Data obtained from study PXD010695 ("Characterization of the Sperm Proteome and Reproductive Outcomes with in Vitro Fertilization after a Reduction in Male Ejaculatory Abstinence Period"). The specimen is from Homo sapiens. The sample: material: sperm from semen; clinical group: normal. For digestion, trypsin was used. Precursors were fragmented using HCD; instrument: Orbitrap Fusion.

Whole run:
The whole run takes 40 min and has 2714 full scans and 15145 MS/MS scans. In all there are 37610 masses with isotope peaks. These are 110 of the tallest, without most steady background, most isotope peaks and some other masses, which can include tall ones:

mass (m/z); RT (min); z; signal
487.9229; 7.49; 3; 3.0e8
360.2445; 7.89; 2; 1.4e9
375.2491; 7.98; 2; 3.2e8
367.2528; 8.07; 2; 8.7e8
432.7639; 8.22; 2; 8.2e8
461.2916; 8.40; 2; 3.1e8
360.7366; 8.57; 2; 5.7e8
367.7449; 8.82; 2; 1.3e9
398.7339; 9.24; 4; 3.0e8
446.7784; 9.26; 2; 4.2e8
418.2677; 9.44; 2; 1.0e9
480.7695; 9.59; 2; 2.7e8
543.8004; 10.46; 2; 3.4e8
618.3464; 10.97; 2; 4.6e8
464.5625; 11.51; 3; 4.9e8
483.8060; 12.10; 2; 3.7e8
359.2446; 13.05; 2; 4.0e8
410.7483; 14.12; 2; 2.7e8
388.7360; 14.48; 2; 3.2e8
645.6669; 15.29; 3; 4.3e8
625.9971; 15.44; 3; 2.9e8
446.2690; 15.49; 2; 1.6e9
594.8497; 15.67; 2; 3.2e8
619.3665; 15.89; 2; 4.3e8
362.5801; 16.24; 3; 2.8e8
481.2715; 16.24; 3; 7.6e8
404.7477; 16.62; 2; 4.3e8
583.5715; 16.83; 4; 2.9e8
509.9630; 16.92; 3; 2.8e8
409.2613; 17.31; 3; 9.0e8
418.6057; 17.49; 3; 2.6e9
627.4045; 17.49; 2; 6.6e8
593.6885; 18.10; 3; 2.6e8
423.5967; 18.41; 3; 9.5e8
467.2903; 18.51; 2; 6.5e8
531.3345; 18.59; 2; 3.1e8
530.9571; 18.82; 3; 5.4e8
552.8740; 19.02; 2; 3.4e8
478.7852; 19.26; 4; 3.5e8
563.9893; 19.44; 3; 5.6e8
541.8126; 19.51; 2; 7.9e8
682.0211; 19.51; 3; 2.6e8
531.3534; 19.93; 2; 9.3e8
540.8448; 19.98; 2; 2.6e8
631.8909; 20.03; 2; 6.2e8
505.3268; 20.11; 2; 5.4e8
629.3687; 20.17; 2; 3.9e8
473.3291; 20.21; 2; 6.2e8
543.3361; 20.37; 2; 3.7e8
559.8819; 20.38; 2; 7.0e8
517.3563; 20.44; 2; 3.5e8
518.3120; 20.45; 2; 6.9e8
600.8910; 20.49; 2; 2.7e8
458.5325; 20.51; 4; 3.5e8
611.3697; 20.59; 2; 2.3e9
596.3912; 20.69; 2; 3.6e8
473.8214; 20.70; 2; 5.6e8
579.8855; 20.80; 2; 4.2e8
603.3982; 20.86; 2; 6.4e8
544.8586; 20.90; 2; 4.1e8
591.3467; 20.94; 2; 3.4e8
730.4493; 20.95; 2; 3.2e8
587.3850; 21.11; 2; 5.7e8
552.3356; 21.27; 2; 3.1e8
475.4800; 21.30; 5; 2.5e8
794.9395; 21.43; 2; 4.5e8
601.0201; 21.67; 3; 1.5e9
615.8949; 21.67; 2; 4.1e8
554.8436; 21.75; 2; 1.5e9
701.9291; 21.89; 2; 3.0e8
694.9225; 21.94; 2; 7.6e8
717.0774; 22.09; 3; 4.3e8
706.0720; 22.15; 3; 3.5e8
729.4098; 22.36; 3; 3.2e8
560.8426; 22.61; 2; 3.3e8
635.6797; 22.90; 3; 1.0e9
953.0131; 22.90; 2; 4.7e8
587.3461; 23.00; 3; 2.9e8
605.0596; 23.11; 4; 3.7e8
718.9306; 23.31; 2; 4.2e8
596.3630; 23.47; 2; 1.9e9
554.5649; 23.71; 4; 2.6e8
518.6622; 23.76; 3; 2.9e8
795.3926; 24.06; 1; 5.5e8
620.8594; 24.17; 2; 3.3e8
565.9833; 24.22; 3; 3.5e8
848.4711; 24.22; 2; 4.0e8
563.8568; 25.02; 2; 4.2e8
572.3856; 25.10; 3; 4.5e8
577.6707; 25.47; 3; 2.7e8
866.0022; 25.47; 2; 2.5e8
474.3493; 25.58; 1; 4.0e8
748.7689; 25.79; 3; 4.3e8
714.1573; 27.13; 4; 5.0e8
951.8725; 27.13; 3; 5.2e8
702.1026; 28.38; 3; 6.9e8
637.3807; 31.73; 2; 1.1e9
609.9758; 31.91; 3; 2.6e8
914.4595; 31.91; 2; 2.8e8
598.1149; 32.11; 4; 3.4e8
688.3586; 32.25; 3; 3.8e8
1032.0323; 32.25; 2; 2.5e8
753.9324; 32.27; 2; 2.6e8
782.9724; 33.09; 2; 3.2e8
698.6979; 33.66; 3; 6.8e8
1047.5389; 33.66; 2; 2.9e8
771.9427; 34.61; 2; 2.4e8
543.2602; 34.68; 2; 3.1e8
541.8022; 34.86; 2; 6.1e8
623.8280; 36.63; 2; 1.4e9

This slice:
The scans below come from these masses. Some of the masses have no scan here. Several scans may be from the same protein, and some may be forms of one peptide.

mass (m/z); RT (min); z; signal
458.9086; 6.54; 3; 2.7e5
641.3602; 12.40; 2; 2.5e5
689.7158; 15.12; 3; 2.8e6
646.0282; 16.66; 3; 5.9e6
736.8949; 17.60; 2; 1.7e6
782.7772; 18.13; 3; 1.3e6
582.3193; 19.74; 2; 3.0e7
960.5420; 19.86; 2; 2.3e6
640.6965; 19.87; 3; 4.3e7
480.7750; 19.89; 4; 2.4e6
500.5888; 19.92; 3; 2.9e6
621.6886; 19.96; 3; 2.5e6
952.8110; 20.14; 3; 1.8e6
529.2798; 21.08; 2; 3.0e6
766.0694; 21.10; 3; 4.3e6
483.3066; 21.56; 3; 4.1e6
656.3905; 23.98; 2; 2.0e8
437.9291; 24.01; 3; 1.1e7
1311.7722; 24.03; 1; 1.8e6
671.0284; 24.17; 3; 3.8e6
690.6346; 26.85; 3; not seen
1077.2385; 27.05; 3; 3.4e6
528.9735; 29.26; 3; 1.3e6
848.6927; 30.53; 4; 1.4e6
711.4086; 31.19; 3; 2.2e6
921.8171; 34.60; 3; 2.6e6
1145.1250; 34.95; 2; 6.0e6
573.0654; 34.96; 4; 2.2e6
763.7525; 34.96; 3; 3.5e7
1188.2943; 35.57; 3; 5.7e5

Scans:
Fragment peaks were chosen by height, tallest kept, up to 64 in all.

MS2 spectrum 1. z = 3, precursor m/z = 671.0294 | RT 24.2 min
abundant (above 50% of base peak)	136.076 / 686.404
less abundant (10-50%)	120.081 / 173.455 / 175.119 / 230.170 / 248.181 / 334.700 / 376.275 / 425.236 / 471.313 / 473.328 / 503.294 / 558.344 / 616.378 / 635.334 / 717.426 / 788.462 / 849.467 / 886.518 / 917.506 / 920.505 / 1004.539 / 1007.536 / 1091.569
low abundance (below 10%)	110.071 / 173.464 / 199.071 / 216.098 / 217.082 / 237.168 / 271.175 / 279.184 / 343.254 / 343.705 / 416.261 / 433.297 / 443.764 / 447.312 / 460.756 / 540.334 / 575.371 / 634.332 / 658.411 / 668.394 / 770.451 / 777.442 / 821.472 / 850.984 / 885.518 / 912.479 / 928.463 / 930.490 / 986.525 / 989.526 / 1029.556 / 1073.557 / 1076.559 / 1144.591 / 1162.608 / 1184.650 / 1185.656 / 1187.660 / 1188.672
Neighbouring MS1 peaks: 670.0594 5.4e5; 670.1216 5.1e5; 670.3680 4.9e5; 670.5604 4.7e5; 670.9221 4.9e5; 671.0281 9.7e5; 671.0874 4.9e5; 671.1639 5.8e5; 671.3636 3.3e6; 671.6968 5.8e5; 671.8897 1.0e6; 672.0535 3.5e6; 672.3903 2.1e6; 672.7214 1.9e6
Proposed peptide: (tmt)-LQSQYASSEATISQLR
Assignment confidence: 99%
From: Early endosome antigen 1 (EEA1, Q15075)
Fragment matches: 136.076 (immonium Y); 175.119 (y1); 199.071 (int. SE-H2O); 216.098 (int. QS); 217.082 (int. SE); 230.170 (tag ion); 271.175 (y2-NH3); 343.254 (b1); 416.261 (y3); 471.313 (b2); 503.294 (y4); 540.334 (b3-H2O); 558.344 (b3); 616.378 (y5); 658.411 (a4); 668.394 (b4-H2O); 686.404 (b4); 717.426 (y6); 770.451 (y7-H2O); 788.462 (y7); 821.472 (a5); 849.467 (b5); 917.506 (y8); 920.505 (b6); 986.525 (y9-H2O); 989.526 (b7-H2O); 1004.539 (y9); 1007.536 (b7); 1073.557 (y10-H2O); 1076.559 (b8-H2O); 1091.569 (y10); 1144.591 (y11-H2O); 1162.608 (y11)

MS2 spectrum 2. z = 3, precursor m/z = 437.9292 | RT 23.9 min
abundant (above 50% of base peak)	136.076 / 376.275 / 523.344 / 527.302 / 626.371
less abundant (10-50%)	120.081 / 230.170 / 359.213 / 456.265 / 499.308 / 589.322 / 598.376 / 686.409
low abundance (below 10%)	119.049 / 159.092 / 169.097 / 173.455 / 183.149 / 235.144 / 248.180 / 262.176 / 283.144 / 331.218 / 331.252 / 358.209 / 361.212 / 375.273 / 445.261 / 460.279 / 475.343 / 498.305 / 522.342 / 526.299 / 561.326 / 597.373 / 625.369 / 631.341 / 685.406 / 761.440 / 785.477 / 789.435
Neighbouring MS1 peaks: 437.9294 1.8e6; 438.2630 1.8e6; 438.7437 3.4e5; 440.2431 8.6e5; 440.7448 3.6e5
Proposed peptide: (tmt)-EPAVYFK(tmt)
Assignment confidence: 99%
From: Calreticulin (CALR, P27797)
Fragment matches: 120.081 (immonium F); 136.076 (immonium Y); 169.097 (int. PA); 230.170 (tag ion); 262.176 (y2++); 331.218 (a1); 359.213 (b1); 376.275 (y1); 456.265 (b2); 499.308 (a3); 523.344 (y2); 527.302 (b3); 598.376 (a4); 626.371 (b4); 686.409 (y3); 761.440 (a5); 785.477 (y4); 789.435 (b5)

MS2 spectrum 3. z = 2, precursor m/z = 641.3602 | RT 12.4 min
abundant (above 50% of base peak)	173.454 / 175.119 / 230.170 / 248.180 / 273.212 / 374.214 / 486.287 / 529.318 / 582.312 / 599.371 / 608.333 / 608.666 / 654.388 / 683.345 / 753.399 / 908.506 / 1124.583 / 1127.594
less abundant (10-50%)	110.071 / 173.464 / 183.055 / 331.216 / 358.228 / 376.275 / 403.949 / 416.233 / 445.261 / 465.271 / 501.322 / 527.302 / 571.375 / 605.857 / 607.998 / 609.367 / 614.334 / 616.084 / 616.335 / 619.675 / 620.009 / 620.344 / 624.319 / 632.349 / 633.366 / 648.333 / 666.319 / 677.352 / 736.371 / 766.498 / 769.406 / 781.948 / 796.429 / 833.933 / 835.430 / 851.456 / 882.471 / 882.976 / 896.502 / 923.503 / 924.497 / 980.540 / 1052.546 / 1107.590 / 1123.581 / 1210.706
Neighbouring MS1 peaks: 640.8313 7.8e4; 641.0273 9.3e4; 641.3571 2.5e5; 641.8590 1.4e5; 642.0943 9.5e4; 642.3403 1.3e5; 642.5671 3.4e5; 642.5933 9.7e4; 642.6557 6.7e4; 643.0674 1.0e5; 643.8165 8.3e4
Proposed peptide: (tmt)-QQIPPDAQR
Assignment confidence: 95%
From: Radial spoke head protein 6 homolog A (RSPH6A, Q9H0K4)
Fragment matches: 175.119 (y1); 230.170 (tag ion); 358.228 (b1); 374.214 (y3); 486.287 (b2); 571.375 (a3); 599.371 (b3); 632.349 (parent-H2O++); 666.319 (y6-NH3); 683.345 (y6); 796.429 (y7); 908.506 (b6); 1107.590 (b8)

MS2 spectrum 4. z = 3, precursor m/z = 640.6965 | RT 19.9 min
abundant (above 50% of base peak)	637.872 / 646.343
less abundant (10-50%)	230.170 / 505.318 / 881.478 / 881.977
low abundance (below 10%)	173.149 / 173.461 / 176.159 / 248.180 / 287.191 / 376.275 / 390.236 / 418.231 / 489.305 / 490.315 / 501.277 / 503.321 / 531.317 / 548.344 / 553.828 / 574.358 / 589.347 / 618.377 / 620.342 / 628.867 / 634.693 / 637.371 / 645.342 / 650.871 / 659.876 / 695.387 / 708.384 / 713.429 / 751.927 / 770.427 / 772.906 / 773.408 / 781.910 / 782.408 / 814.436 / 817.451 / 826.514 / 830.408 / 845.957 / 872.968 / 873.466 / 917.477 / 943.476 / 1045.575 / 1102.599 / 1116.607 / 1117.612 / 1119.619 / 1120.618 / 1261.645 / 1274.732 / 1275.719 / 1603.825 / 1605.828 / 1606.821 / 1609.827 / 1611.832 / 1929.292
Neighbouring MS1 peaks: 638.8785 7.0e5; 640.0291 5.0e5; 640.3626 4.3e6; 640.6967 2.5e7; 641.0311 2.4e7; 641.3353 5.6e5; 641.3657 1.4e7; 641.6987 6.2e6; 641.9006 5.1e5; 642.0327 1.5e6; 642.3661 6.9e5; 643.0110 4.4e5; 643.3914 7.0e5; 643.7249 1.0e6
Proposed peptide: (tmt)-GMLDPAEK(tmt)DEK(tmt)
Assignment confidence: 99%
From: Peroxiredoxin-6 (PRDX6, P30041)
Fragment matches: 230.170 (tag ion); 287.191 (b1); 376.275 (y1); 390.236 (a2); 418.231 (b2); 489.305 (y4++); 503.321 (a3); 505.318 (y2); 531.317 (b3); 553.828 (y5++); 589.347 (y6++); 620.342 (y3); 628.867 (y7-H2O++); 634.693 (parent-H2O+++); 637.872 (y7++); 646.343 (b4); 650.871 (b8++); 695.387 (y8++); 708.384 (b9++); 751.927 (y9++); 770.427 (int. PAEK(tmt)D); 772.906 (b10++); 773.408 (b10++ iso1); 814.436 (b6); 817.451 (y10++); 943.476 (b7); 1274.732 (y7)

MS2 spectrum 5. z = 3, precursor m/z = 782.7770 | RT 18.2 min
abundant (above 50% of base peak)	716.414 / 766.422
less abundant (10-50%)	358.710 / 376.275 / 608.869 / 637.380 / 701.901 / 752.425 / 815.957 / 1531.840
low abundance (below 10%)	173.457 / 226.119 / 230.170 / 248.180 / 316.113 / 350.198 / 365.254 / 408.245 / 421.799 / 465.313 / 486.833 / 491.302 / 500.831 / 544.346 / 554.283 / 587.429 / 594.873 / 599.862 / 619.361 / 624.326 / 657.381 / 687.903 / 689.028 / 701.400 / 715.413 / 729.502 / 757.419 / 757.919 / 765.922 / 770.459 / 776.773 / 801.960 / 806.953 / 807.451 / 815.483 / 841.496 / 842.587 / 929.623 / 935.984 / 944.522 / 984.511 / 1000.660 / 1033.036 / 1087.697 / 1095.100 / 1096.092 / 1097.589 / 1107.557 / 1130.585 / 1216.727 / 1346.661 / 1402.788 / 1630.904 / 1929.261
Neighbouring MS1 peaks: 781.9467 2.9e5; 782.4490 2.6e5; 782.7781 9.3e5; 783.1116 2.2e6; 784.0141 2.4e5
Proposed peptide: (tmt)-K(tmt)AALSASEGEEVPQDK(tmt)
Assignment confidence: 99%
From: Apoptosis-inducing factor 1, mitochondrial (AIFM1, O95831)
Fragment matches: 226.119 (int. PQ); 230.170 (tag ion); 316.113 (int. EGE); 350.198 (y4-NH3++); 358.710 (y4++); 365.254 (b3++); 376.275 (y1); 408.245 (y5++); 421.799 (b4++); 465.313 (b5++); 491.302 (y2); 500.831 (b6++); 544.346 (b7++); 587.429 (b1); 599.862 (b8-H2O++); 608.869 (b8++); 619.361 (y3); 637.380 (b9++); 701.901 (b10++); 716.414 (y4); 729.502 (b3); 757.419 (b11-H2O++); 757.919 (b11-H2O++ iso1); 766.422 (b11++); 776.773 (parent-H2O+++); 806.953 (b12-H2O++); 807.451 (b12-NH3++); 815.483 (y5); 815.957 (b12++); 842.587 (b4); 929.623 (b5); 944.522 (y6); 1000.660 (b6); 1087.697 (b7); 1130.585 (y8); 1216.727 (b8); 1346.661 (y10); 1402.788 (b10); 1531.840 (b11); 1630.904 (b12)

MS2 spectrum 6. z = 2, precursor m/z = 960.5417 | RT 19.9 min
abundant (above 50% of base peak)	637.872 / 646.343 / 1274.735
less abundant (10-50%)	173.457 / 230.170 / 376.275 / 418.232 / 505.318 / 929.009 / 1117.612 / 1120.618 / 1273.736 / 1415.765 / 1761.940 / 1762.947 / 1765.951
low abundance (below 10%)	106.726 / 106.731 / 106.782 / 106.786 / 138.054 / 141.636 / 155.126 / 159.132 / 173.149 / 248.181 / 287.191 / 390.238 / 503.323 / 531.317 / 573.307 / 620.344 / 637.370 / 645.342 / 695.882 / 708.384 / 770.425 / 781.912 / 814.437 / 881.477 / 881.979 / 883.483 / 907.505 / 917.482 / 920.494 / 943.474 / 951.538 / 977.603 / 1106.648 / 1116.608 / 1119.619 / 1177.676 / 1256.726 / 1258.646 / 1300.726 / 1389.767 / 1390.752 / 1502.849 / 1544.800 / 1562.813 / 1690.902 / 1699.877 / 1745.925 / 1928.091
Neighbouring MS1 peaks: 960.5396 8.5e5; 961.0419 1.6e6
Same neutral mass as scan 4, in a different charge state and at about the same time. Recurring here: scan 4's b6, b7, b9++, y1, y2, y3, y7 and y7++.
Proposed peptide: (tmt)-GMLDPAEK(tmt)DEK(tmt)
Assignment confidence: 99%
From: Peroxiredoxin-6 (PRDX6, P30041)
Fragment matches: 230.170 (tag ion); 287.191 (b1); 376.275 (y1); 390.238 (a2); 418.232 (b2); 503.323 (a3); 505.318 (y2); 531.317 (b3); 620.344 (y3); 637.872 (y7++); 646.343 (b4); 708.384 (b9++); 770.425 (int. PAEK(tmt)D); 814.437 (b6); 943.474 (b7); 951.538 (parent-H2O++); 977.603 (y4); 1106.648 (y5); 1177.676 (y6); 1256.726 (y7-H2O); 1274.735 (y7); 1300.726 (b8); 1389.767 (y8); 1415.765 (b9); 1502.849 (y9); 1544.800 (b10)

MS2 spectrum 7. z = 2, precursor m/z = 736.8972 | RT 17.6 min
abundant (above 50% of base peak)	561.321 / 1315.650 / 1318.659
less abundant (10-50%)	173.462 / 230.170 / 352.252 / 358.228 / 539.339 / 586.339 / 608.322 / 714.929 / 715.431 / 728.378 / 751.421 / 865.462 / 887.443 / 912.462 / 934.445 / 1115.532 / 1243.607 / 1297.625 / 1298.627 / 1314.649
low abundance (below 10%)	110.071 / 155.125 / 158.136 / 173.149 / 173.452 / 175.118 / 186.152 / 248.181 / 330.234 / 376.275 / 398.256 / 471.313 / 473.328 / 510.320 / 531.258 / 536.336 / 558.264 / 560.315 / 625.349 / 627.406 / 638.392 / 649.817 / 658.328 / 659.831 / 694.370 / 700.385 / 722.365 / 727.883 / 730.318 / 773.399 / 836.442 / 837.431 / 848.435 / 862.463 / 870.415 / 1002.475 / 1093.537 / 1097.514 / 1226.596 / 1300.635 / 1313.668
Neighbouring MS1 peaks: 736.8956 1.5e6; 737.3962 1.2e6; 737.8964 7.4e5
Proposed peptide: (tmt)-QIDNPDYK(tmt), carrying a sodium ion in place of a proton (+21.982 Da) at an undetermined site
Assignment confidence: 90%
From: Calreticulin (CALR, P27797)
Fragment matches: 230.170 (tag ion); 330.234 (a1); 358.228 (b1); 376.275 (y1); 471.313 (b2); 539.339 (y2); 608.322 (b3); 694.370 (a4); 722.365 (b4); 727.883 (parent-H2O++); 728.378 (parent-NH3++); 751.421 (y4); 848.435 (y5-NH3); 865.462 (y5); 934.445 (b6); 1002.475 (y6); 1097.514 (b7)

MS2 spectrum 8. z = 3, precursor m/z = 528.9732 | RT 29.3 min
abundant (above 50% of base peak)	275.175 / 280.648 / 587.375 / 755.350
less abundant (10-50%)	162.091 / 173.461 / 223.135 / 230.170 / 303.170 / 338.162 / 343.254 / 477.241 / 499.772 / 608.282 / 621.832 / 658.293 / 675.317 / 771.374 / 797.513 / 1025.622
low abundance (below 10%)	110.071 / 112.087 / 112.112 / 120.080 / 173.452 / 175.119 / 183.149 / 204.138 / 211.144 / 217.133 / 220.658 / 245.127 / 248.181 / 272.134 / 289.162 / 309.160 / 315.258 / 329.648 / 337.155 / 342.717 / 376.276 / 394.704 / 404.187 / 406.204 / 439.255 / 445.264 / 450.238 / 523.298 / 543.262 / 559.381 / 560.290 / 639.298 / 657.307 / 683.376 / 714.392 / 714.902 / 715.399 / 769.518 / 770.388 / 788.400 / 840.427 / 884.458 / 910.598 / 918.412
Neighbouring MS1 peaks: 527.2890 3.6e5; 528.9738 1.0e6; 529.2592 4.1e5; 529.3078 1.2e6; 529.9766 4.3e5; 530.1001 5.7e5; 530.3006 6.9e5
Proposed peptide: (tmt)-LPFPIIDDRNR
Assignment confidence: 99%
From: Peroxiredoxin-6 (PRDX6, P30041)
Fragment matches: 112.087 (immonium R-NH3); 120.080 (immonium F); 175.119 (y1); 183.149 (int. PI-CO); 211.144 (int. PI); 217.133 (int. PF-CO); 223.135 (y3++); 230.170 (tag ion); 245.127 (int. PF); 272.134 (y2-NH3); 280.648 (y4++); 289.162 (y2); 315.258 (a1); 329.648 (y5-NH3++); 338.162 (y5++); 343.254 (b1); 394.704 (y6++); 439.255 (int. PIID); 445.264 (y3); 499.772 (y8++); 523.298 (parent-NH3+++); 543.262 (y4-NH3); 559.381 (a3); 560.290 (y4); 587.375 (b3); 621.832 (y10++); 657.307 (y5-H2O); 658.293 (y5-NH3); 675.317 (y5); 683.376 (int. PFPIID); 769.518 (a5); 770.388 (y6-H2O); 771.374 (y6-NH3); 788.400 (y6); 797.513 (b5); 884.458 (y7-NH3); 910.598 (b6); 1025.622 (b7)

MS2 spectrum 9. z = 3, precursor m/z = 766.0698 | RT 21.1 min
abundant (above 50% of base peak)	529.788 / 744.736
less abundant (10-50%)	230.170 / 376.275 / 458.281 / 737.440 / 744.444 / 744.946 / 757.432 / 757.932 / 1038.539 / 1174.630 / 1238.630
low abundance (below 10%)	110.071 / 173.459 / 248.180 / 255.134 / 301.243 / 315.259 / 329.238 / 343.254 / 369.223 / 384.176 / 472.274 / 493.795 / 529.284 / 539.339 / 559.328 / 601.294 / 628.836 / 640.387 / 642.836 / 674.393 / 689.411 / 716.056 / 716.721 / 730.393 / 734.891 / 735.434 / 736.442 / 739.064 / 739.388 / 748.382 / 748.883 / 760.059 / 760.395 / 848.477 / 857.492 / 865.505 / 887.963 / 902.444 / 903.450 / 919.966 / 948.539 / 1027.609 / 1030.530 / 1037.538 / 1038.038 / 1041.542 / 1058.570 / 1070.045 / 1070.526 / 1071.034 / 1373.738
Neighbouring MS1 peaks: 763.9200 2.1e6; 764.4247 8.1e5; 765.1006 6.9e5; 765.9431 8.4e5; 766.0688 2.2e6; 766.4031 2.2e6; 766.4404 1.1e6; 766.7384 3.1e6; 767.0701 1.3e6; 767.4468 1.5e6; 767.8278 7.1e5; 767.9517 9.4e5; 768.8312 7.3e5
Proposed peptide: (tmt)-LDTLRDDPEM(ox)QPTYK(tmt)
Assignment confidence: 99%
From: Radial spoke head protein 6 homolog A (RSPH6A, Q9H0K4)
Fragment matches: 230.170 (tag ion); 315.259 (a1); 343.254 (b1); 369.223 (y4++); 376.275 (y1); 458.281 (b2); 472.274 (b6++); 529.788 (b7++); 539.339 (y2); 559.328 (b3); 640.387 (y3); 642.836 (b9++); 737.440 (y4); 744.736 (parent-CH4SO+++); 760.059 (parent-H2O+++); 760.395 (parent-NH3+++); 848.477 (y5-NH3); 865.505 (y5); 887.963 (y13-CH4SO++); 919.966 (y13++); 948.539 (y6-CH4SO); 1041.542 (b7-NH3); 1058.570 (b7); 1174.630 (y8-CH4SO); 1238.630 (y8)

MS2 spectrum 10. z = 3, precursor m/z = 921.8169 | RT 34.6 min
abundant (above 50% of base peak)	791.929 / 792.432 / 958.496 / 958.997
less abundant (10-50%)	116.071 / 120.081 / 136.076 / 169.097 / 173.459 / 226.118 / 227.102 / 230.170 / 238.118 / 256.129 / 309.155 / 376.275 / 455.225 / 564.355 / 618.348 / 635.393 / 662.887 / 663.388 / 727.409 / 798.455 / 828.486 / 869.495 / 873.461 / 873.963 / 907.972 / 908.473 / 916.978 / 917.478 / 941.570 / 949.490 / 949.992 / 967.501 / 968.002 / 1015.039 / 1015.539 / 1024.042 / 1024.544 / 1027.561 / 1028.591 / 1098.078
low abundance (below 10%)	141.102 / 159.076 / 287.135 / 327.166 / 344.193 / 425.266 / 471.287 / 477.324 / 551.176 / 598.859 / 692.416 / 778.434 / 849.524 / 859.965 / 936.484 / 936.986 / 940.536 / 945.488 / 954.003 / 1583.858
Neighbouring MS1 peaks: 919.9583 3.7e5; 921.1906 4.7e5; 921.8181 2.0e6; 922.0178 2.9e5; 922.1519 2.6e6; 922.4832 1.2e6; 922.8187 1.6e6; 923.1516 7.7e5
Proposed peptide: (tmt)-FK(tmt)DLSFQEEYSTLFPASAQP
Assignment confidence: 99%
From: Isoform 1B of Synaptogyrin-1 (SYNGR1, O43759-2) (or a close relative)
Fragment matches: 116.071 (y1); 120.081 (immonium F); 136.076 (immonium Y); 141.102 (int. PA-CO); 159.076 (int. AS); 169.097 (int. PA); 226.118 (y2-H2O); 227.102 (y2-NH3); 230.170 (tag ion); 238.118 (int. PAS-H2O); 256.129 (int. PAS); 287.135 (int. SAQ); 327.166 (int. PASA); 425.266 (b3++); 455.225 (y5-H2O); 598.859 (b6++); 662.887 (b7++); 663.388 (b7++ iso1); 727.409 (b8++); 791.929 (b9++); 792.432 (b9++ iso1); 849.524 (b3); 873.461 (b10++); 873.963 (b10++ iso1); 907.972 (b11-H2O++); 908.473 (b11-H2O++ iso1); 916.978 (b11++); 917.478 (b11++ iso1); 958.496 (b12-H2O++); 958.997 (b12-H2O++ iso1); 967.501 (b12++); 968.002 (b12++ iso1); 1015.039 (b13-H2O++); 1015.539 (b13-NH3++); 1024.042 (b13++); 1024.544 (b13++ iso1)

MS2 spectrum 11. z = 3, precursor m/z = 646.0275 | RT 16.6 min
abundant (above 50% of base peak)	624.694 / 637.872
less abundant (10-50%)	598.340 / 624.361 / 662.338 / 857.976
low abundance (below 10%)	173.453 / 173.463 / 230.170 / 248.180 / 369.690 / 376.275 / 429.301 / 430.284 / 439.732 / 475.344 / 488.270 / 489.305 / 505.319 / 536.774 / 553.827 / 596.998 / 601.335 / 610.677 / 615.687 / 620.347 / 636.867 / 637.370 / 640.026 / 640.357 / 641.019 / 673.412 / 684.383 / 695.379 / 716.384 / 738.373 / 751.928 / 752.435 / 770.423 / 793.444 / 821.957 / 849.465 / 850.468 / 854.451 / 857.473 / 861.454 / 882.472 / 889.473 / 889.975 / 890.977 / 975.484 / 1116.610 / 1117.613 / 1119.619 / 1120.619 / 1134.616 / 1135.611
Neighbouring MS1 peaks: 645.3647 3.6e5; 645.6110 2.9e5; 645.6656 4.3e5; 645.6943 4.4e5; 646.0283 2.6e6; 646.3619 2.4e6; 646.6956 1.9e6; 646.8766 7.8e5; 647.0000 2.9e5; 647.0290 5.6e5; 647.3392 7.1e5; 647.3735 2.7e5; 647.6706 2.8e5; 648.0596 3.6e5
Compared with scan 6, the neutral mass is about 15.99 Da heavier. Shared peaks include that scan's y1, y2, y3 and y7++. Moved by the same mass, divided by the ion's charge: that scan's b4 to 662.338, b9++ to 716.384.
Proposed peptide: (tmt)-GM(ox)LDPAEK(tmt)DEK(tmt)
Assignment confidence: 99%
From: Peroxiredoxin-6 (PRDX6, P30041)
Fragment matches: 230.170 (tag ion); 376.275 (y1); 489.305 (y4++); 505.319 (y2); 553.827 (y5++); 598.340 (b4-CH4SO); 620.347 (y3); 624.694 (parent-CH4SO+++); 637.872 (y7++); 640.026 (parent-H2O+++); 640.357 (parent-NH3+++); 662.338 (b4); 695.379 (y8++); 716.384 (b9++); 751.928 (y9++); 752.435 (y9++ iso1); 770.423 (int. PAEK(tmt)D)

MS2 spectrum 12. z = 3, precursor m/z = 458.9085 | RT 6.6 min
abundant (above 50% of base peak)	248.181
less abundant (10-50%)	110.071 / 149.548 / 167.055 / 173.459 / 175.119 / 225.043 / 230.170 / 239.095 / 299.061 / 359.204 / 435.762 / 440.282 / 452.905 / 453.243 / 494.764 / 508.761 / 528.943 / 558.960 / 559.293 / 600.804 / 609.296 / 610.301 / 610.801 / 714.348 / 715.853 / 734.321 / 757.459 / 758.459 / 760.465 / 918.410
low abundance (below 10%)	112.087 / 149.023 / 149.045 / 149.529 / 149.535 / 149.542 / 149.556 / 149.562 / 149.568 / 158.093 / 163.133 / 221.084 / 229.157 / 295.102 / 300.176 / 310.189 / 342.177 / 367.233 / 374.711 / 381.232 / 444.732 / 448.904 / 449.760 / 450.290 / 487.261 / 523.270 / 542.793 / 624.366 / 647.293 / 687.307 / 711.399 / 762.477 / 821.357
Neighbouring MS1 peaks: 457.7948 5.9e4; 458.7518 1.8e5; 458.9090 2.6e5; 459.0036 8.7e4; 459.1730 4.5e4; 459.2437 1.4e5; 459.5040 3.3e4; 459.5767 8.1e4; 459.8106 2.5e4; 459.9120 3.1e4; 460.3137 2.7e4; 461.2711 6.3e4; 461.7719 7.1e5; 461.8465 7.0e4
Proposed peptide: (tmt)-ARPSSC(cam)QPSR
Assignment confidence: 99%
From: Armadillo repeat-containing protein 12 (ARMC12, Q5T9G4)
Fragment matches: 112.087 (immonium R-NH3); 158.093 (y1-NH3); 175.119 (y1); 229.157 (b2++); 230.170 (tag ion); 342.177 (y3-NH3); 359.204 (y3); 440.282 (b2-NH3); 444.732 (b6++); 452.905 (parent-H2O+++); 453.243 (parent-H2O+++ iso1); 487.261 (y4); 508.761 (b7++); 600.804 (b9++); 624.366 (b4-NH3); 647.293 (y5); 711.399 (b5-NH3); 734.321 (y6); 821.357 (y7); 918.410 (y8)

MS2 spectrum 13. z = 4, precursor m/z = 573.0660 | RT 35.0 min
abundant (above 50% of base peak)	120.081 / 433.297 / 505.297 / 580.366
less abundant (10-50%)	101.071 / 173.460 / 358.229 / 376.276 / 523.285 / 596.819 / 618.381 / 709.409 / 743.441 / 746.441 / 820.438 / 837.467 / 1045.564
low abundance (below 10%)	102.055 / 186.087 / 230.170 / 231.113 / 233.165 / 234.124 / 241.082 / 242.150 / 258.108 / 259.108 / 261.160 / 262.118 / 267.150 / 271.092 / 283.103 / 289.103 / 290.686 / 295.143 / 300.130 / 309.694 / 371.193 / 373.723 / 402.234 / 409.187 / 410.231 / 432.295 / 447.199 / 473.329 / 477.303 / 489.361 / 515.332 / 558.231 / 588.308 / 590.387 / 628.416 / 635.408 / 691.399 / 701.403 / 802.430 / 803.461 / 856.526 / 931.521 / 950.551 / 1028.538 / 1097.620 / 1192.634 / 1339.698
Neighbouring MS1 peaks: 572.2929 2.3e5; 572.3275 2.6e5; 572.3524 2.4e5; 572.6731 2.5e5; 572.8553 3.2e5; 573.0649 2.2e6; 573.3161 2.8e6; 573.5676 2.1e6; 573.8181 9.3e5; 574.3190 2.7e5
Proposed peptide: (tmt)-QFLQGQNFFLQEFGK(tmt)
Assignment confidence: 99%
From: Alpha-mannosidase 2C1 (MAN2C1, Q9NTJ4)
Fragment matches: 101.071 (immonium Q); 102.055 (immonium E); 120.081 (immonium F); 186.087 (int. QG); 230.170 (tag ion); 233.165 (int. FL-CO); 234.124 (int. NF-CO); 242.150 (int. LQ); 258.108 (int. QE); 261.160 (int. FL); 262.118 (int. NF); 267.150 (int. FF-CO); 290.686 (y3++); 295.143 (int. FF); 300.130 (int. GQN); 358.229 (b1); 371.193 (int. LQE); 376.276 (y1); 409.187 (int. NFF); 410.231 (y5-H2O++); 433.297 (y2); 447.199 (int. GQNF); 477.303 (a2); 505.297 (b2); 580.366 (y3); 590.387 (a3); 618.381 (b3); 691.399 (y4-H2O); 709.409 (y4); 746.441 (b4); 803.461 (b5); 820.438 (y5-NH3); 837.467 (y5); 931.521 (b6); 950.551 (y6); 1028.538 (b7-NH3); 1045.564 (b7); 1097.620 (y7); 1192.634 (b8); 1339.698 (b9)

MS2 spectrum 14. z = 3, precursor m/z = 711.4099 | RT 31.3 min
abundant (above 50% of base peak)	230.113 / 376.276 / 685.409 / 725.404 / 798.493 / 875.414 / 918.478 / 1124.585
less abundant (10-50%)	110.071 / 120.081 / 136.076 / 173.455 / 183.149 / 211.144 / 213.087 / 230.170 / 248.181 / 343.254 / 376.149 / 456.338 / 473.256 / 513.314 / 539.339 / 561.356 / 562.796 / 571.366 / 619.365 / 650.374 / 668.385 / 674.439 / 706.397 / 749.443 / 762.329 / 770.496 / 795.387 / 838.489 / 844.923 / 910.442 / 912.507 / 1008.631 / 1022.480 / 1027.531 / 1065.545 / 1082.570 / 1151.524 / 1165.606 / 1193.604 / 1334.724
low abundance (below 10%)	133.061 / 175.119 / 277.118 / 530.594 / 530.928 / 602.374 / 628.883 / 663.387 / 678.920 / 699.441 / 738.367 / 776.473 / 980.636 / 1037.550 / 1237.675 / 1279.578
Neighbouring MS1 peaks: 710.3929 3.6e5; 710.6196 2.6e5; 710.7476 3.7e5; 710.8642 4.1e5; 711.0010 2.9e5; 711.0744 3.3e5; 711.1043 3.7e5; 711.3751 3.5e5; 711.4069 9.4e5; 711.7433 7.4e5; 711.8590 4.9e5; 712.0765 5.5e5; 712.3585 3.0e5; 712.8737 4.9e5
Proposed peptide: (tmt)-LLN(deam)NLPLPDYVHPQLR
Assignment confidence: 95%
From: Armadillo repeat-containing protein 12 (ARMC12, Q5T9G4)
Fragment matches: 110.071 (immonium H); 136.076 (immonium Y); 175.119 (y1); 230.170 (tag ion); 343.254 (b1); 376.149 (int. PDY); 456.338 (b2); 513.314 (y4); 562.796 (y9++); 571.366 (b3); 650.374 (y5); 668.385 (b4-NH3); 685.409 (b4); 749.443 (y6); 770.496 (a5); 798.493 (b5); 912.507 (y7); 980.636 (a7); 1008.631 (b7); 1027.531 (y8); 1124.585 (y9); 1237.675 (y10); 1334.724 (y11)

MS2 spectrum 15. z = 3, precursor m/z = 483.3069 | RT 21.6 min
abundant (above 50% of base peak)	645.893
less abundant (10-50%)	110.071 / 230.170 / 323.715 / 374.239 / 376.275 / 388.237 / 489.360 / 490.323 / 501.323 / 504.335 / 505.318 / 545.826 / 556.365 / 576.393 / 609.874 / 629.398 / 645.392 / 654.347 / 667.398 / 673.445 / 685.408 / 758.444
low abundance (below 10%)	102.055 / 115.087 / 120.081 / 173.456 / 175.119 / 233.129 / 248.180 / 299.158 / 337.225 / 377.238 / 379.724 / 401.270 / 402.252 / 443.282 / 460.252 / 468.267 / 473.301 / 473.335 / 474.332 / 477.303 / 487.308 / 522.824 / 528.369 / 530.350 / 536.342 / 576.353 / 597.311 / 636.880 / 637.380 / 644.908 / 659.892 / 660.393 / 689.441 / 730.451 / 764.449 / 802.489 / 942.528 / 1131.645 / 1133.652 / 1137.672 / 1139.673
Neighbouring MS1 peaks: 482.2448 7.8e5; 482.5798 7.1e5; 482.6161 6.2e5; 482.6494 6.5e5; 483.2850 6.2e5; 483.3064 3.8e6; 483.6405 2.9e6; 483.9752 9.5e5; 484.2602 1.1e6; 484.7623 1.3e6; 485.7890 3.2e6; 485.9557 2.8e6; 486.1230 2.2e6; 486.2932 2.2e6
Proposed peptide: (tmt)-FIREPSLK(tmt)
Assignment confidence: 99%
From: Alpha-1,3/1,6-mannosyltransferase ALG2 (ALG2, Q9H553)
Fragment matches: 102.055 (immonium E); 120.081 (immonium F); 230.170 (tag ion); 323.715 (b3++); 337.225 (y4++); 376.275 (y1); 377.238 (b1); 379.724 (b4-NH3++); 388.237 (b4++); 477.303 (parent-H2O+++); 489.360 (y2); 490.323 (b2); 536.342 (y7++); 576.393 (y3); 629.398 (b3-NH3); 673.445 (y4); 758.444 (b4-NH3); 802.489 (y5); 942.528 (b6-NH3)

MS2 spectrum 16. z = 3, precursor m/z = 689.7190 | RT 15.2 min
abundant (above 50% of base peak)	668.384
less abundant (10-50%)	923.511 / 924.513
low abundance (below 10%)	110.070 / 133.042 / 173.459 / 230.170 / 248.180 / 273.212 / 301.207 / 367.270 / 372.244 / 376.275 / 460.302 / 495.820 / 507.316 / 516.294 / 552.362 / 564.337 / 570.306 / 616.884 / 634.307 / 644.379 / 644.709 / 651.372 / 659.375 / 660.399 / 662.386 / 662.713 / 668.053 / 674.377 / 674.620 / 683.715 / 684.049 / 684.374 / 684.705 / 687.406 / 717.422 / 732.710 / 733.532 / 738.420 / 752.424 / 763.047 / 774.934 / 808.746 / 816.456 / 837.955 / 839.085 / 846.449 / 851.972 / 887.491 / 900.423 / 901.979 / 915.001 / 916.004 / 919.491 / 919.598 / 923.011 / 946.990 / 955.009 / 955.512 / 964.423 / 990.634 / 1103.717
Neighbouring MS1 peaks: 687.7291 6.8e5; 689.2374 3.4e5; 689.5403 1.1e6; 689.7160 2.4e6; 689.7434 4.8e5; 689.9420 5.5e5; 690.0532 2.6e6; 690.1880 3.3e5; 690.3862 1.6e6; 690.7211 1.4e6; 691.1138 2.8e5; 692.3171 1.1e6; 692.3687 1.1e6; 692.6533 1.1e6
Proposed peptide: (tmt)-AAM(ox)DNSEIAGEK(tmt)K(tmt)
Assignment confidence: 99%
From: MICOS complex subunit MIC60 (IMMT, Q16891)
Fragment matches: 230.170 (tag ion); 273.212 (a1); 301.207 (b1); 367.270 (y2++); 372.244 (b2); 376.275 (y1); 460.302 (y4++); 495.820 (y5++); 552.362 (y6++); 570.306 (b4-CH4SO); 616.884 (y7++); 634.307 (b4); 660.399 (y8++); 668.384 (parent-CH4SO+++); 683.715 (parent-H2O+++); 684.049 (parent-H2O+++ iso1); 717.422 (y9++); 733.532 (y2); 774.934 (y10++); 900.423 (b7-CH4SO); 919.598 (y4); 964.423 (b7); 990.634 (y5); 1103.717 (y6)

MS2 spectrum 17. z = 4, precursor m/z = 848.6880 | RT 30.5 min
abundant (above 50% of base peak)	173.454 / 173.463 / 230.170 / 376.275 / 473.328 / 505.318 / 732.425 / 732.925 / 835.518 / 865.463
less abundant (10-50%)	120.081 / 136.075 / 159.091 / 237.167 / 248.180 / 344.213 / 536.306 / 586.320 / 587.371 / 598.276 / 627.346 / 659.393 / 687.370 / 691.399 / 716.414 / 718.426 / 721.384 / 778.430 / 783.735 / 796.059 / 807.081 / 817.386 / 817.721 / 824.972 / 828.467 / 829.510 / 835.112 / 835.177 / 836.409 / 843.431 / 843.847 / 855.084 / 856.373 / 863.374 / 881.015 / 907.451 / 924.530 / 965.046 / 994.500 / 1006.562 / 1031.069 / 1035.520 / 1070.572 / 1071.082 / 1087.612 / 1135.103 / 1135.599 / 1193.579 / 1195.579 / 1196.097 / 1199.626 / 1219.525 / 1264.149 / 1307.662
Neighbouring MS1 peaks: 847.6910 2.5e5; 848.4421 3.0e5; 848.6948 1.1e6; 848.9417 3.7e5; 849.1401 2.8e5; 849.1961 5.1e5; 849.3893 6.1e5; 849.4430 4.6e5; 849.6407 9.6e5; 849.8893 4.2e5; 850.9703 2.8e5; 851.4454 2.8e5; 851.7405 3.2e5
Proposed peptide: (tmt)-TSLQWFNK(tmt)PSISYEEQ(deam)ESSWEK(tmt)
Assignment confidence: 70%
Other candidates: (tmt)-TSLQWFN(deam)K(tmt)PSISYEEQESSWEK(tmt) (20%)
These differ only in where the modification sits.
From: Spermatogenesis-associated protein 31D1 (SPATA31D1, Q6ZQQ2)
Fragment matches (best match): 120.081 (immonium F); 136.075 (immonium Y); 159.091 (immonium W); 230.170 (tag ion); 376.275 (y1); 505.318 (y2); 659.393 (b4); 691.399 (y3); 732.425 (b8++); 732.925 (b8++ iso1); 778.430 (y4); 865.463 (y5); 881.015 (b11++); 924.530 (b12++); 994.500 (y6); 1070.572 (b14++); 1071.082 (b14++ iso1); 1135.103 (b15++); 1199.626 (b16++); 1264.149 (b17++); 1307.662 (b18++)

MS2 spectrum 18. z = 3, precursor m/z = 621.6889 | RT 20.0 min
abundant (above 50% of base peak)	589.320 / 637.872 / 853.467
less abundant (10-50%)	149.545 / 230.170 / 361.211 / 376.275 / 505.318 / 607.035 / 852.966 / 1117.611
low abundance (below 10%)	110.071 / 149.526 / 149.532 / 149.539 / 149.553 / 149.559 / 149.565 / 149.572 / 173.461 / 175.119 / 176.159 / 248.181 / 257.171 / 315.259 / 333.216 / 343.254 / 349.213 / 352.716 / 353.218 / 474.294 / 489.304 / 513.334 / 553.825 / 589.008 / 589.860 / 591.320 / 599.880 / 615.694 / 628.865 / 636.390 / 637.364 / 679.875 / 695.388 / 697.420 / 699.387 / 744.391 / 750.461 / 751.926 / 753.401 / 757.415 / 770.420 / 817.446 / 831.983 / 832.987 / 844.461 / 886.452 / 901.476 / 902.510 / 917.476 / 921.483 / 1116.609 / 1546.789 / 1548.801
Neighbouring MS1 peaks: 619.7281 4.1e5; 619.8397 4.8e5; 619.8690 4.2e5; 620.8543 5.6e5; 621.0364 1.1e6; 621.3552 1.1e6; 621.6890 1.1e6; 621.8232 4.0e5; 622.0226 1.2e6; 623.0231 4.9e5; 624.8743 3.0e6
Relative to scan 4, the neutral mass is about 57.02 Da lighter. The peaks in common include that scan's y1, y2, y4++, y5++, y7++, y8++ and y9++. Shifted by that mass: that scan's b2 to 361.211 (b1 here), b3 to 474.294 (b2 here), b4 to 589.320 (b3 here), b6 to 757.415 (b5 here), b7 to 886.452 (b6 here).
Proposed peptide: (tmt)-MLDPAEK(tmt)DEK(tmt)
Assignment confidence: 99%
From: Peroxiredoxin-6 (PRDX6, P30041)
Fragment matches: 230.170 (tag ion); 333.216 (a1); 361.211 (b1); 376.275 (y1); 474.294 (b2); 489.304 (y4++); 505.318 (y2); 553.825 (y5++); 589.320 (b3); 628.865 (y7-H2O++); 637.872 (y7++); 679.875 (b8++); 695.388 (y8++); 744.391 (b9++); 751.926 (y9++); 757.415 (b5); 770.420 (int. PAEK(tmt)D); 886.452 (b6)

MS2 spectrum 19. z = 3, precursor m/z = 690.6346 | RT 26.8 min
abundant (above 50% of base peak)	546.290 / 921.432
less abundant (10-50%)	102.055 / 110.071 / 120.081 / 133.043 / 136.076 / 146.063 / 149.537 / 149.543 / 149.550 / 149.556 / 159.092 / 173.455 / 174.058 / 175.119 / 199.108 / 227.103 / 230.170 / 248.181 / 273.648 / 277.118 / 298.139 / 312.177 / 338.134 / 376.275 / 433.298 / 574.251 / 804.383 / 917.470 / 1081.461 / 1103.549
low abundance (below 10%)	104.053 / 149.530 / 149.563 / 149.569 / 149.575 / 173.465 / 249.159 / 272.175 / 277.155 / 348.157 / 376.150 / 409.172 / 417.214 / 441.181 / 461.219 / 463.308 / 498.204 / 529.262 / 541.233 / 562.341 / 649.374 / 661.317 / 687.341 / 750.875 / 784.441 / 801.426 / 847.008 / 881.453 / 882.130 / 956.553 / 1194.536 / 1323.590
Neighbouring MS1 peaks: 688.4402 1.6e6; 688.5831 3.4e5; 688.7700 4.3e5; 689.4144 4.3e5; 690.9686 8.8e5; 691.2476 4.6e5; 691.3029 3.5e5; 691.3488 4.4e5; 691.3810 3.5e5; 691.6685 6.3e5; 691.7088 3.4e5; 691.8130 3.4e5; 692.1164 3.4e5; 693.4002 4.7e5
Proposed peptide: (ac)-MEPEAFEIC(cam)PYDPHHR
Assignment confidence: 99%
From: Gametocyte-specific factor 1-like (GTSF1L, Q9H1H1)
Fragment matches: 102.055 (immonium E); 104.053 (immonium M); 110.071 (immonium H); 120.081 (immonium F); 133.043 (immonium C(cam)); 136.076 (immonium Y); 146.063 (a1); 174.058 (b1); 175.119 (y1); 273.648 (y4++); 298.139 (int. PEA); 312.177 (y2); 348.157 (int. EAF); 376.150 (int. PYD); 461.219 (y7++); 529.262 (y4-NH3); 541.233 (y8++); 546.290 (y4); 574.251 (int. PEAFE); 661.317 (y5); 921.432 (y7); 1081.461 (y8); 1194.536 (y9); 1323.590 (y10)

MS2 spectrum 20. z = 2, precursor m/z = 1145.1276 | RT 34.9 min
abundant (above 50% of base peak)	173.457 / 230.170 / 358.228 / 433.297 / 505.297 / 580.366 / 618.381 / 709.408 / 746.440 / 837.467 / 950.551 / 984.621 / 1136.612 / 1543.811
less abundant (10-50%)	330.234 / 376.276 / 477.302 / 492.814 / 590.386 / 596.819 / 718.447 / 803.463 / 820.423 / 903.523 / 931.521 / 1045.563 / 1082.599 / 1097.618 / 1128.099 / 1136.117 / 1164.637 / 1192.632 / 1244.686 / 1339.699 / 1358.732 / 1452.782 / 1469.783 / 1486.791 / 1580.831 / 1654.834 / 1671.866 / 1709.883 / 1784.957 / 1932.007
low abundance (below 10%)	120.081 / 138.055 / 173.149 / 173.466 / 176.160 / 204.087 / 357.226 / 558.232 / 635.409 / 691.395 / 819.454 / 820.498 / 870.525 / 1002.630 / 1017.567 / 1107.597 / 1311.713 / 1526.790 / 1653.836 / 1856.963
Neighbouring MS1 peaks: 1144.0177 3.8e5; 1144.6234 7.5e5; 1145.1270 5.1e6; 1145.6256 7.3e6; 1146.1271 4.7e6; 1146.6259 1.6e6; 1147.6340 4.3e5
The same neutral mass as scan 13, at another charge and at about the same time. Shared peaks include scan 13's b9, y1, y2, y3, y4, y5, y6 and y7.
Proposed peptide: (tmt)-QFLQGQNFFLQEFGK(tmt)
Assignment confidence: 99%
From: Alpha-mannosidase 2C1 (MAN2C1, Q9NTJ4)
Fragment matches: 120.081 (immonium F); 230.170 (tag ion); 330.234 (a1); 358.228 (b1); 376.276 (y1); 433.297 (y2); 477.302 (a2); 505.297 (b2); 580.366 (y3); 590.386 (a3); 618.381 (b3); 691.395 (y4-H2O); 709.408 (y4); 718.447 (a4); 746.440 (b4); 803.463 (b5); 819.454 (y5-H2O); 837.467 (y5); 903.523 (a6); 931.521 (b6); 950.551 (y6); 1017.567 (a7); 1045.563 (b7); 1097.618 (y7); 1136.117 (parent-H2O++); 1136.612 (parent-NH3++); 1164.637 (a8); 1192.632 (b8); 1244.686 (y8); 1311.713 (a9); 1339.699 (b9); 1358.732 (y9); 1452.782 (b10); 1486.791 (y10); 1526.790 (y11-NH3); 1543.811 (y11); 1580.831 (b11); 1654.834 (y12-NH3); 1671.866 (y12); 1709.883 (b12); 1784.957 (y13); 1856.963 (b13); 1932.007 (y14)

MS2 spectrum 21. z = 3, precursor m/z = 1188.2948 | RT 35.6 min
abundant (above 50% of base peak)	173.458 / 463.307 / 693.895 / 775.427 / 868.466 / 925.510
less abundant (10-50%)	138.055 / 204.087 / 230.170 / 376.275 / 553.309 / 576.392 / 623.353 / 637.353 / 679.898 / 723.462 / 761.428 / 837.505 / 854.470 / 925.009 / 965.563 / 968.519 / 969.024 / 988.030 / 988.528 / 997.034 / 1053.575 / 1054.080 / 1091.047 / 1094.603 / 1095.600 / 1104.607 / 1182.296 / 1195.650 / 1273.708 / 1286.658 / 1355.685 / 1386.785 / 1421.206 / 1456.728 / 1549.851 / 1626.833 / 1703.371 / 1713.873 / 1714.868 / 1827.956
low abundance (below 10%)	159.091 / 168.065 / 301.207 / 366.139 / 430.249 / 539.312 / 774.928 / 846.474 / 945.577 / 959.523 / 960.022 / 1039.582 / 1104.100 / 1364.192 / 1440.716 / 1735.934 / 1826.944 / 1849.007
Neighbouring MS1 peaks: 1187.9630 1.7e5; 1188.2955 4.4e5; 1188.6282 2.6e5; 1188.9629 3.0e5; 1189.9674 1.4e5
Proposed peptide: (tmt)-AETGK(tmt)C(cam)PALYWLSGLTC(cam)TEQNFISK(tmt) selected as M+1
Assignment confidence: 99%
From: S-formylglutathione hydrolase (ESD, P10768)
Fragment matches: 159.091 (immonium W); 230.170 (tag ion); 301.207 (b1); 376.275 (y1); 430.249 (b2); 463.307 (y2); 553.309 (b6++); 576.392 (y3); 637.353 (b8++); 693.895 (b9++); 723.462 (y4); 775.427 (b10++); 837.505 (y5); 868.466 (b11++); 925.009 (b12++); 925.510 (b12++ iso1); 945.577 (b5); 959.523 (b13-H2O++); 960.022 (b13-H2O++ iso1); 965.563 (y6); 968.519 (b13++); 969.024 (b13++ iso1); 988.030 (b14-H2O++); 988.528 (b14-NH3++); 997.034 (b14++); 1053.575 (b15++); 1054.080 (b15++ iso1); 1094.603 (y7); 1095.600 (y7 iso1); 1104.100 (b16++); 1104.607 (b16++ iso1); 1182.296 (parent-NH3+++); 1195.650 (y8); 1273.708 (b8); 1355.685 (y9); 1386.785 (b9); 1456.728 (y10); 1549.851 (b10); 1626.833 (y12); 1713.873 (y13); 1714.868 (y13 iso1); 1735.934 (b11); 1826.944 (y14); 1827.956 (y14 iso1); 1849.007 (b12)

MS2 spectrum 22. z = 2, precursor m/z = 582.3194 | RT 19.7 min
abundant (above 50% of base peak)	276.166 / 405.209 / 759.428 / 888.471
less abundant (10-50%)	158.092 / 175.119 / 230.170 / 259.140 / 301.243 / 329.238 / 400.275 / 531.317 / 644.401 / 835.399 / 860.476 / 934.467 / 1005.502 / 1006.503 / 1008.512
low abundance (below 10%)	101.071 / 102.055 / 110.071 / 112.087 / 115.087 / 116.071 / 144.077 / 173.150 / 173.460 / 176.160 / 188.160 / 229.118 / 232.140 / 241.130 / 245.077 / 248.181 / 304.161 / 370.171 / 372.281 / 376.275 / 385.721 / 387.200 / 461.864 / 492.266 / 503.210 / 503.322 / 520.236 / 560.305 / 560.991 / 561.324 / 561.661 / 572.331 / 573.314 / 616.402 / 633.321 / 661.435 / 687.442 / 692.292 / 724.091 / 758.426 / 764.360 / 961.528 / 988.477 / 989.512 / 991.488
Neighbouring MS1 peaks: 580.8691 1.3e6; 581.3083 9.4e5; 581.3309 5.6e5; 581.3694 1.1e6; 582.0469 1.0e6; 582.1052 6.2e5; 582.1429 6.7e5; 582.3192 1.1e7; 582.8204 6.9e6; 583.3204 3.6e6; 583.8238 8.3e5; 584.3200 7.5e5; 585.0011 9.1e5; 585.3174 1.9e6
Proposed peptide: (tmt)-VAMIDETR
Assignment confidence: 99%
From: MICOS complex subunit MIC60 (IMMT, Q16891)
Fragment matches: 102.055 (immonium E); 112.087 (immonium R-NH3); 158.092 (y1-NH3); 175.119 (y1); 229.118 (int. ID); 230.170 (tag ion); 245.077 (int. DE); 259.140 (y2-NH3); 276.166 (y2); 301.243 (a1); 329.238 (b1); 372.281 (a2); 387.200 (y3-H2O); 400.275 (b2); 405.209 (y3); 503.210 (y4-NH3); 503.322 (a3); 520.236 (y4); 531.317 (b3); 573.314 (parent-H2O++); 616.402 (a4); 633.321 (y5); 644.401 (b4); 759.428 (b5); 764.360 (y6); 835.399 (y7); 860.476 (a6); 888.471 (b6); 961.528 (a7); 989.512 (b7)

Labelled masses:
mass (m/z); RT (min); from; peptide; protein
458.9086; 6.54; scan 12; (tmt)-ARPSSC(cam)QPSR; ARMC12
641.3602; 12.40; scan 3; (tmt)-QQIPPDAQR; RSPH6A
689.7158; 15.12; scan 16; (tmt)-AAM(ox)DNSEIAGEK(tmt)K(tmt); IMMT
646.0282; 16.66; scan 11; (tmt)-GM(ox)LDPAEK(tmt)DEK(tmt); PRDX6
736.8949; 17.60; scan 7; (tmt)-QIDNPDYK(tmt), carrying a sodium ion in place of a proton (+21.982 Da) at an undetermined site; CALR
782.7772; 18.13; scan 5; (tmt)-K(tmt)AALSASEGEEVPQDK(tmt); AIFM1
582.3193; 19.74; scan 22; (tmt)-VAMIDETR; IMMT
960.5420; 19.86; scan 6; (tmt)-GMLDPAEK(tmt)DEK(tmt); PRDX6
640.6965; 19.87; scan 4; (tmt)-GMLDPAEK(tmt)DEK(tmt); PRDX6
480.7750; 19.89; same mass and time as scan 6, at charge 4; (tmt)-GMLDPAEK(tmt)DEK(tmt); PRDX6
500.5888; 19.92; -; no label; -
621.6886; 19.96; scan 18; (tmt)-MLDPAEK(tmt)DEK(tmt); PRDX6
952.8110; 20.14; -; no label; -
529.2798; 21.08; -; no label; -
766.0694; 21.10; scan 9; (tmt)-LDTLRDDPEM(ox)QPTYK(tmt); RSPH6A
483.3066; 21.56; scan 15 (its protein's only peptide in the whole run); (tmt)-FIREPSLK(tmt); ALG2 (rests on one peptide)
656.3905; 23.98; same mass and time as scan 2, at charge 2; (tmt)-EPAVYFK(tmt); CALR
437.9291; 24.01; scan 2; (tmt)-EPAVYFK(tmt); CALR
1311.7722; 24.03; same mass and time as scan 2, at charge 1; (tmt)-EPAVYFK(tmt); CALR
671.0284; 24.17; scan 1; (tmt)-LQSQYASSEATISQLR; EEA1
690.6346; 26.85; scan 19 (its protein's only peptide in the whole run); (ac)-MEPEAFEIC(cam)PYDPHHR; GTSF1L (rests on one peptide)
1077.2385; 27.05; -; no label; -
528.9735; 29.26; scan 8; (tmt)-LPFPIIDDRNR; PRDX6
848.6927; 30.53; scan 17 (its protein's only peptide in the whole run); (tmt)-TSLQWFNK(tmt)PSISYEEQ(deam)ESSWEK(tmt) (site uncertain); SPATA31D1 (rests on one peptide)
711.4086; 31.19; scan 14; (tmt)-LLN(deam)NLPLPDYVHPQLR; ARMC12
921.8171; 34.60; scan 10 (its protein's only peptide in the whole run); (tmt)-FK(tmt)DLSFQEEYSTLFPASAQP; SYNGR1 (or a close relative) (rests on one peptide)
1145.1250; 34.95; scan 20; (tmt)-QFLQGQNFFLQEFGK(tmt); MAN2C1
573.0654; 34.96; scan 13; (tmt)-QFLQGQNFFLQEFGK(tmt); MAN2C1
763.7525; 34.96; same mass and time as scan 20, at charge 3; (tmt)-QFLQGQNFFLQEFGK(tmt); MAN2C1
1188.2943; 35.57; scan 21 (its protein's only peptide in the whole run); (tmt)-AETGK(tmt)C(cam)PALYWLSGLTC(cam)TEQNFISK(tmt) selected as M+1; ESD (rests on one peptide)

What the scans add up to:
- Scans 2 and 7: 2 peptides of Calreticulin (CALR, P27797). These scans cover residues 18-24 and 279-286 of its 417 residues.
- Scans 3 and 9: 2 peptides of Radial spoke head protein 6 homolog A (RSPH6A, Q9H0K4). These scans cover residues 44-52 and 256-270 of its 717 residues.
- Scans 4, 6, 8, 11 and 18: 3 peptides of Peroxiredoxin-6 (PRDX6, P30041). These scans cover residues 98-108 and 115-125 of its 224 residues.
- Scans 12 and 14: 2 peptides of Armadillo repeat-containing protein 12 (ARMC12, Q5T9G4). These scans cover residues 173-188 and 324-333 of its 340 residues.
- Scans 16 and 22: 2 peptides of MICOS complex subunit MIC60 (IMMT, Q16891). These scans cover residues 258-270 and 645-652 of its 758 residues.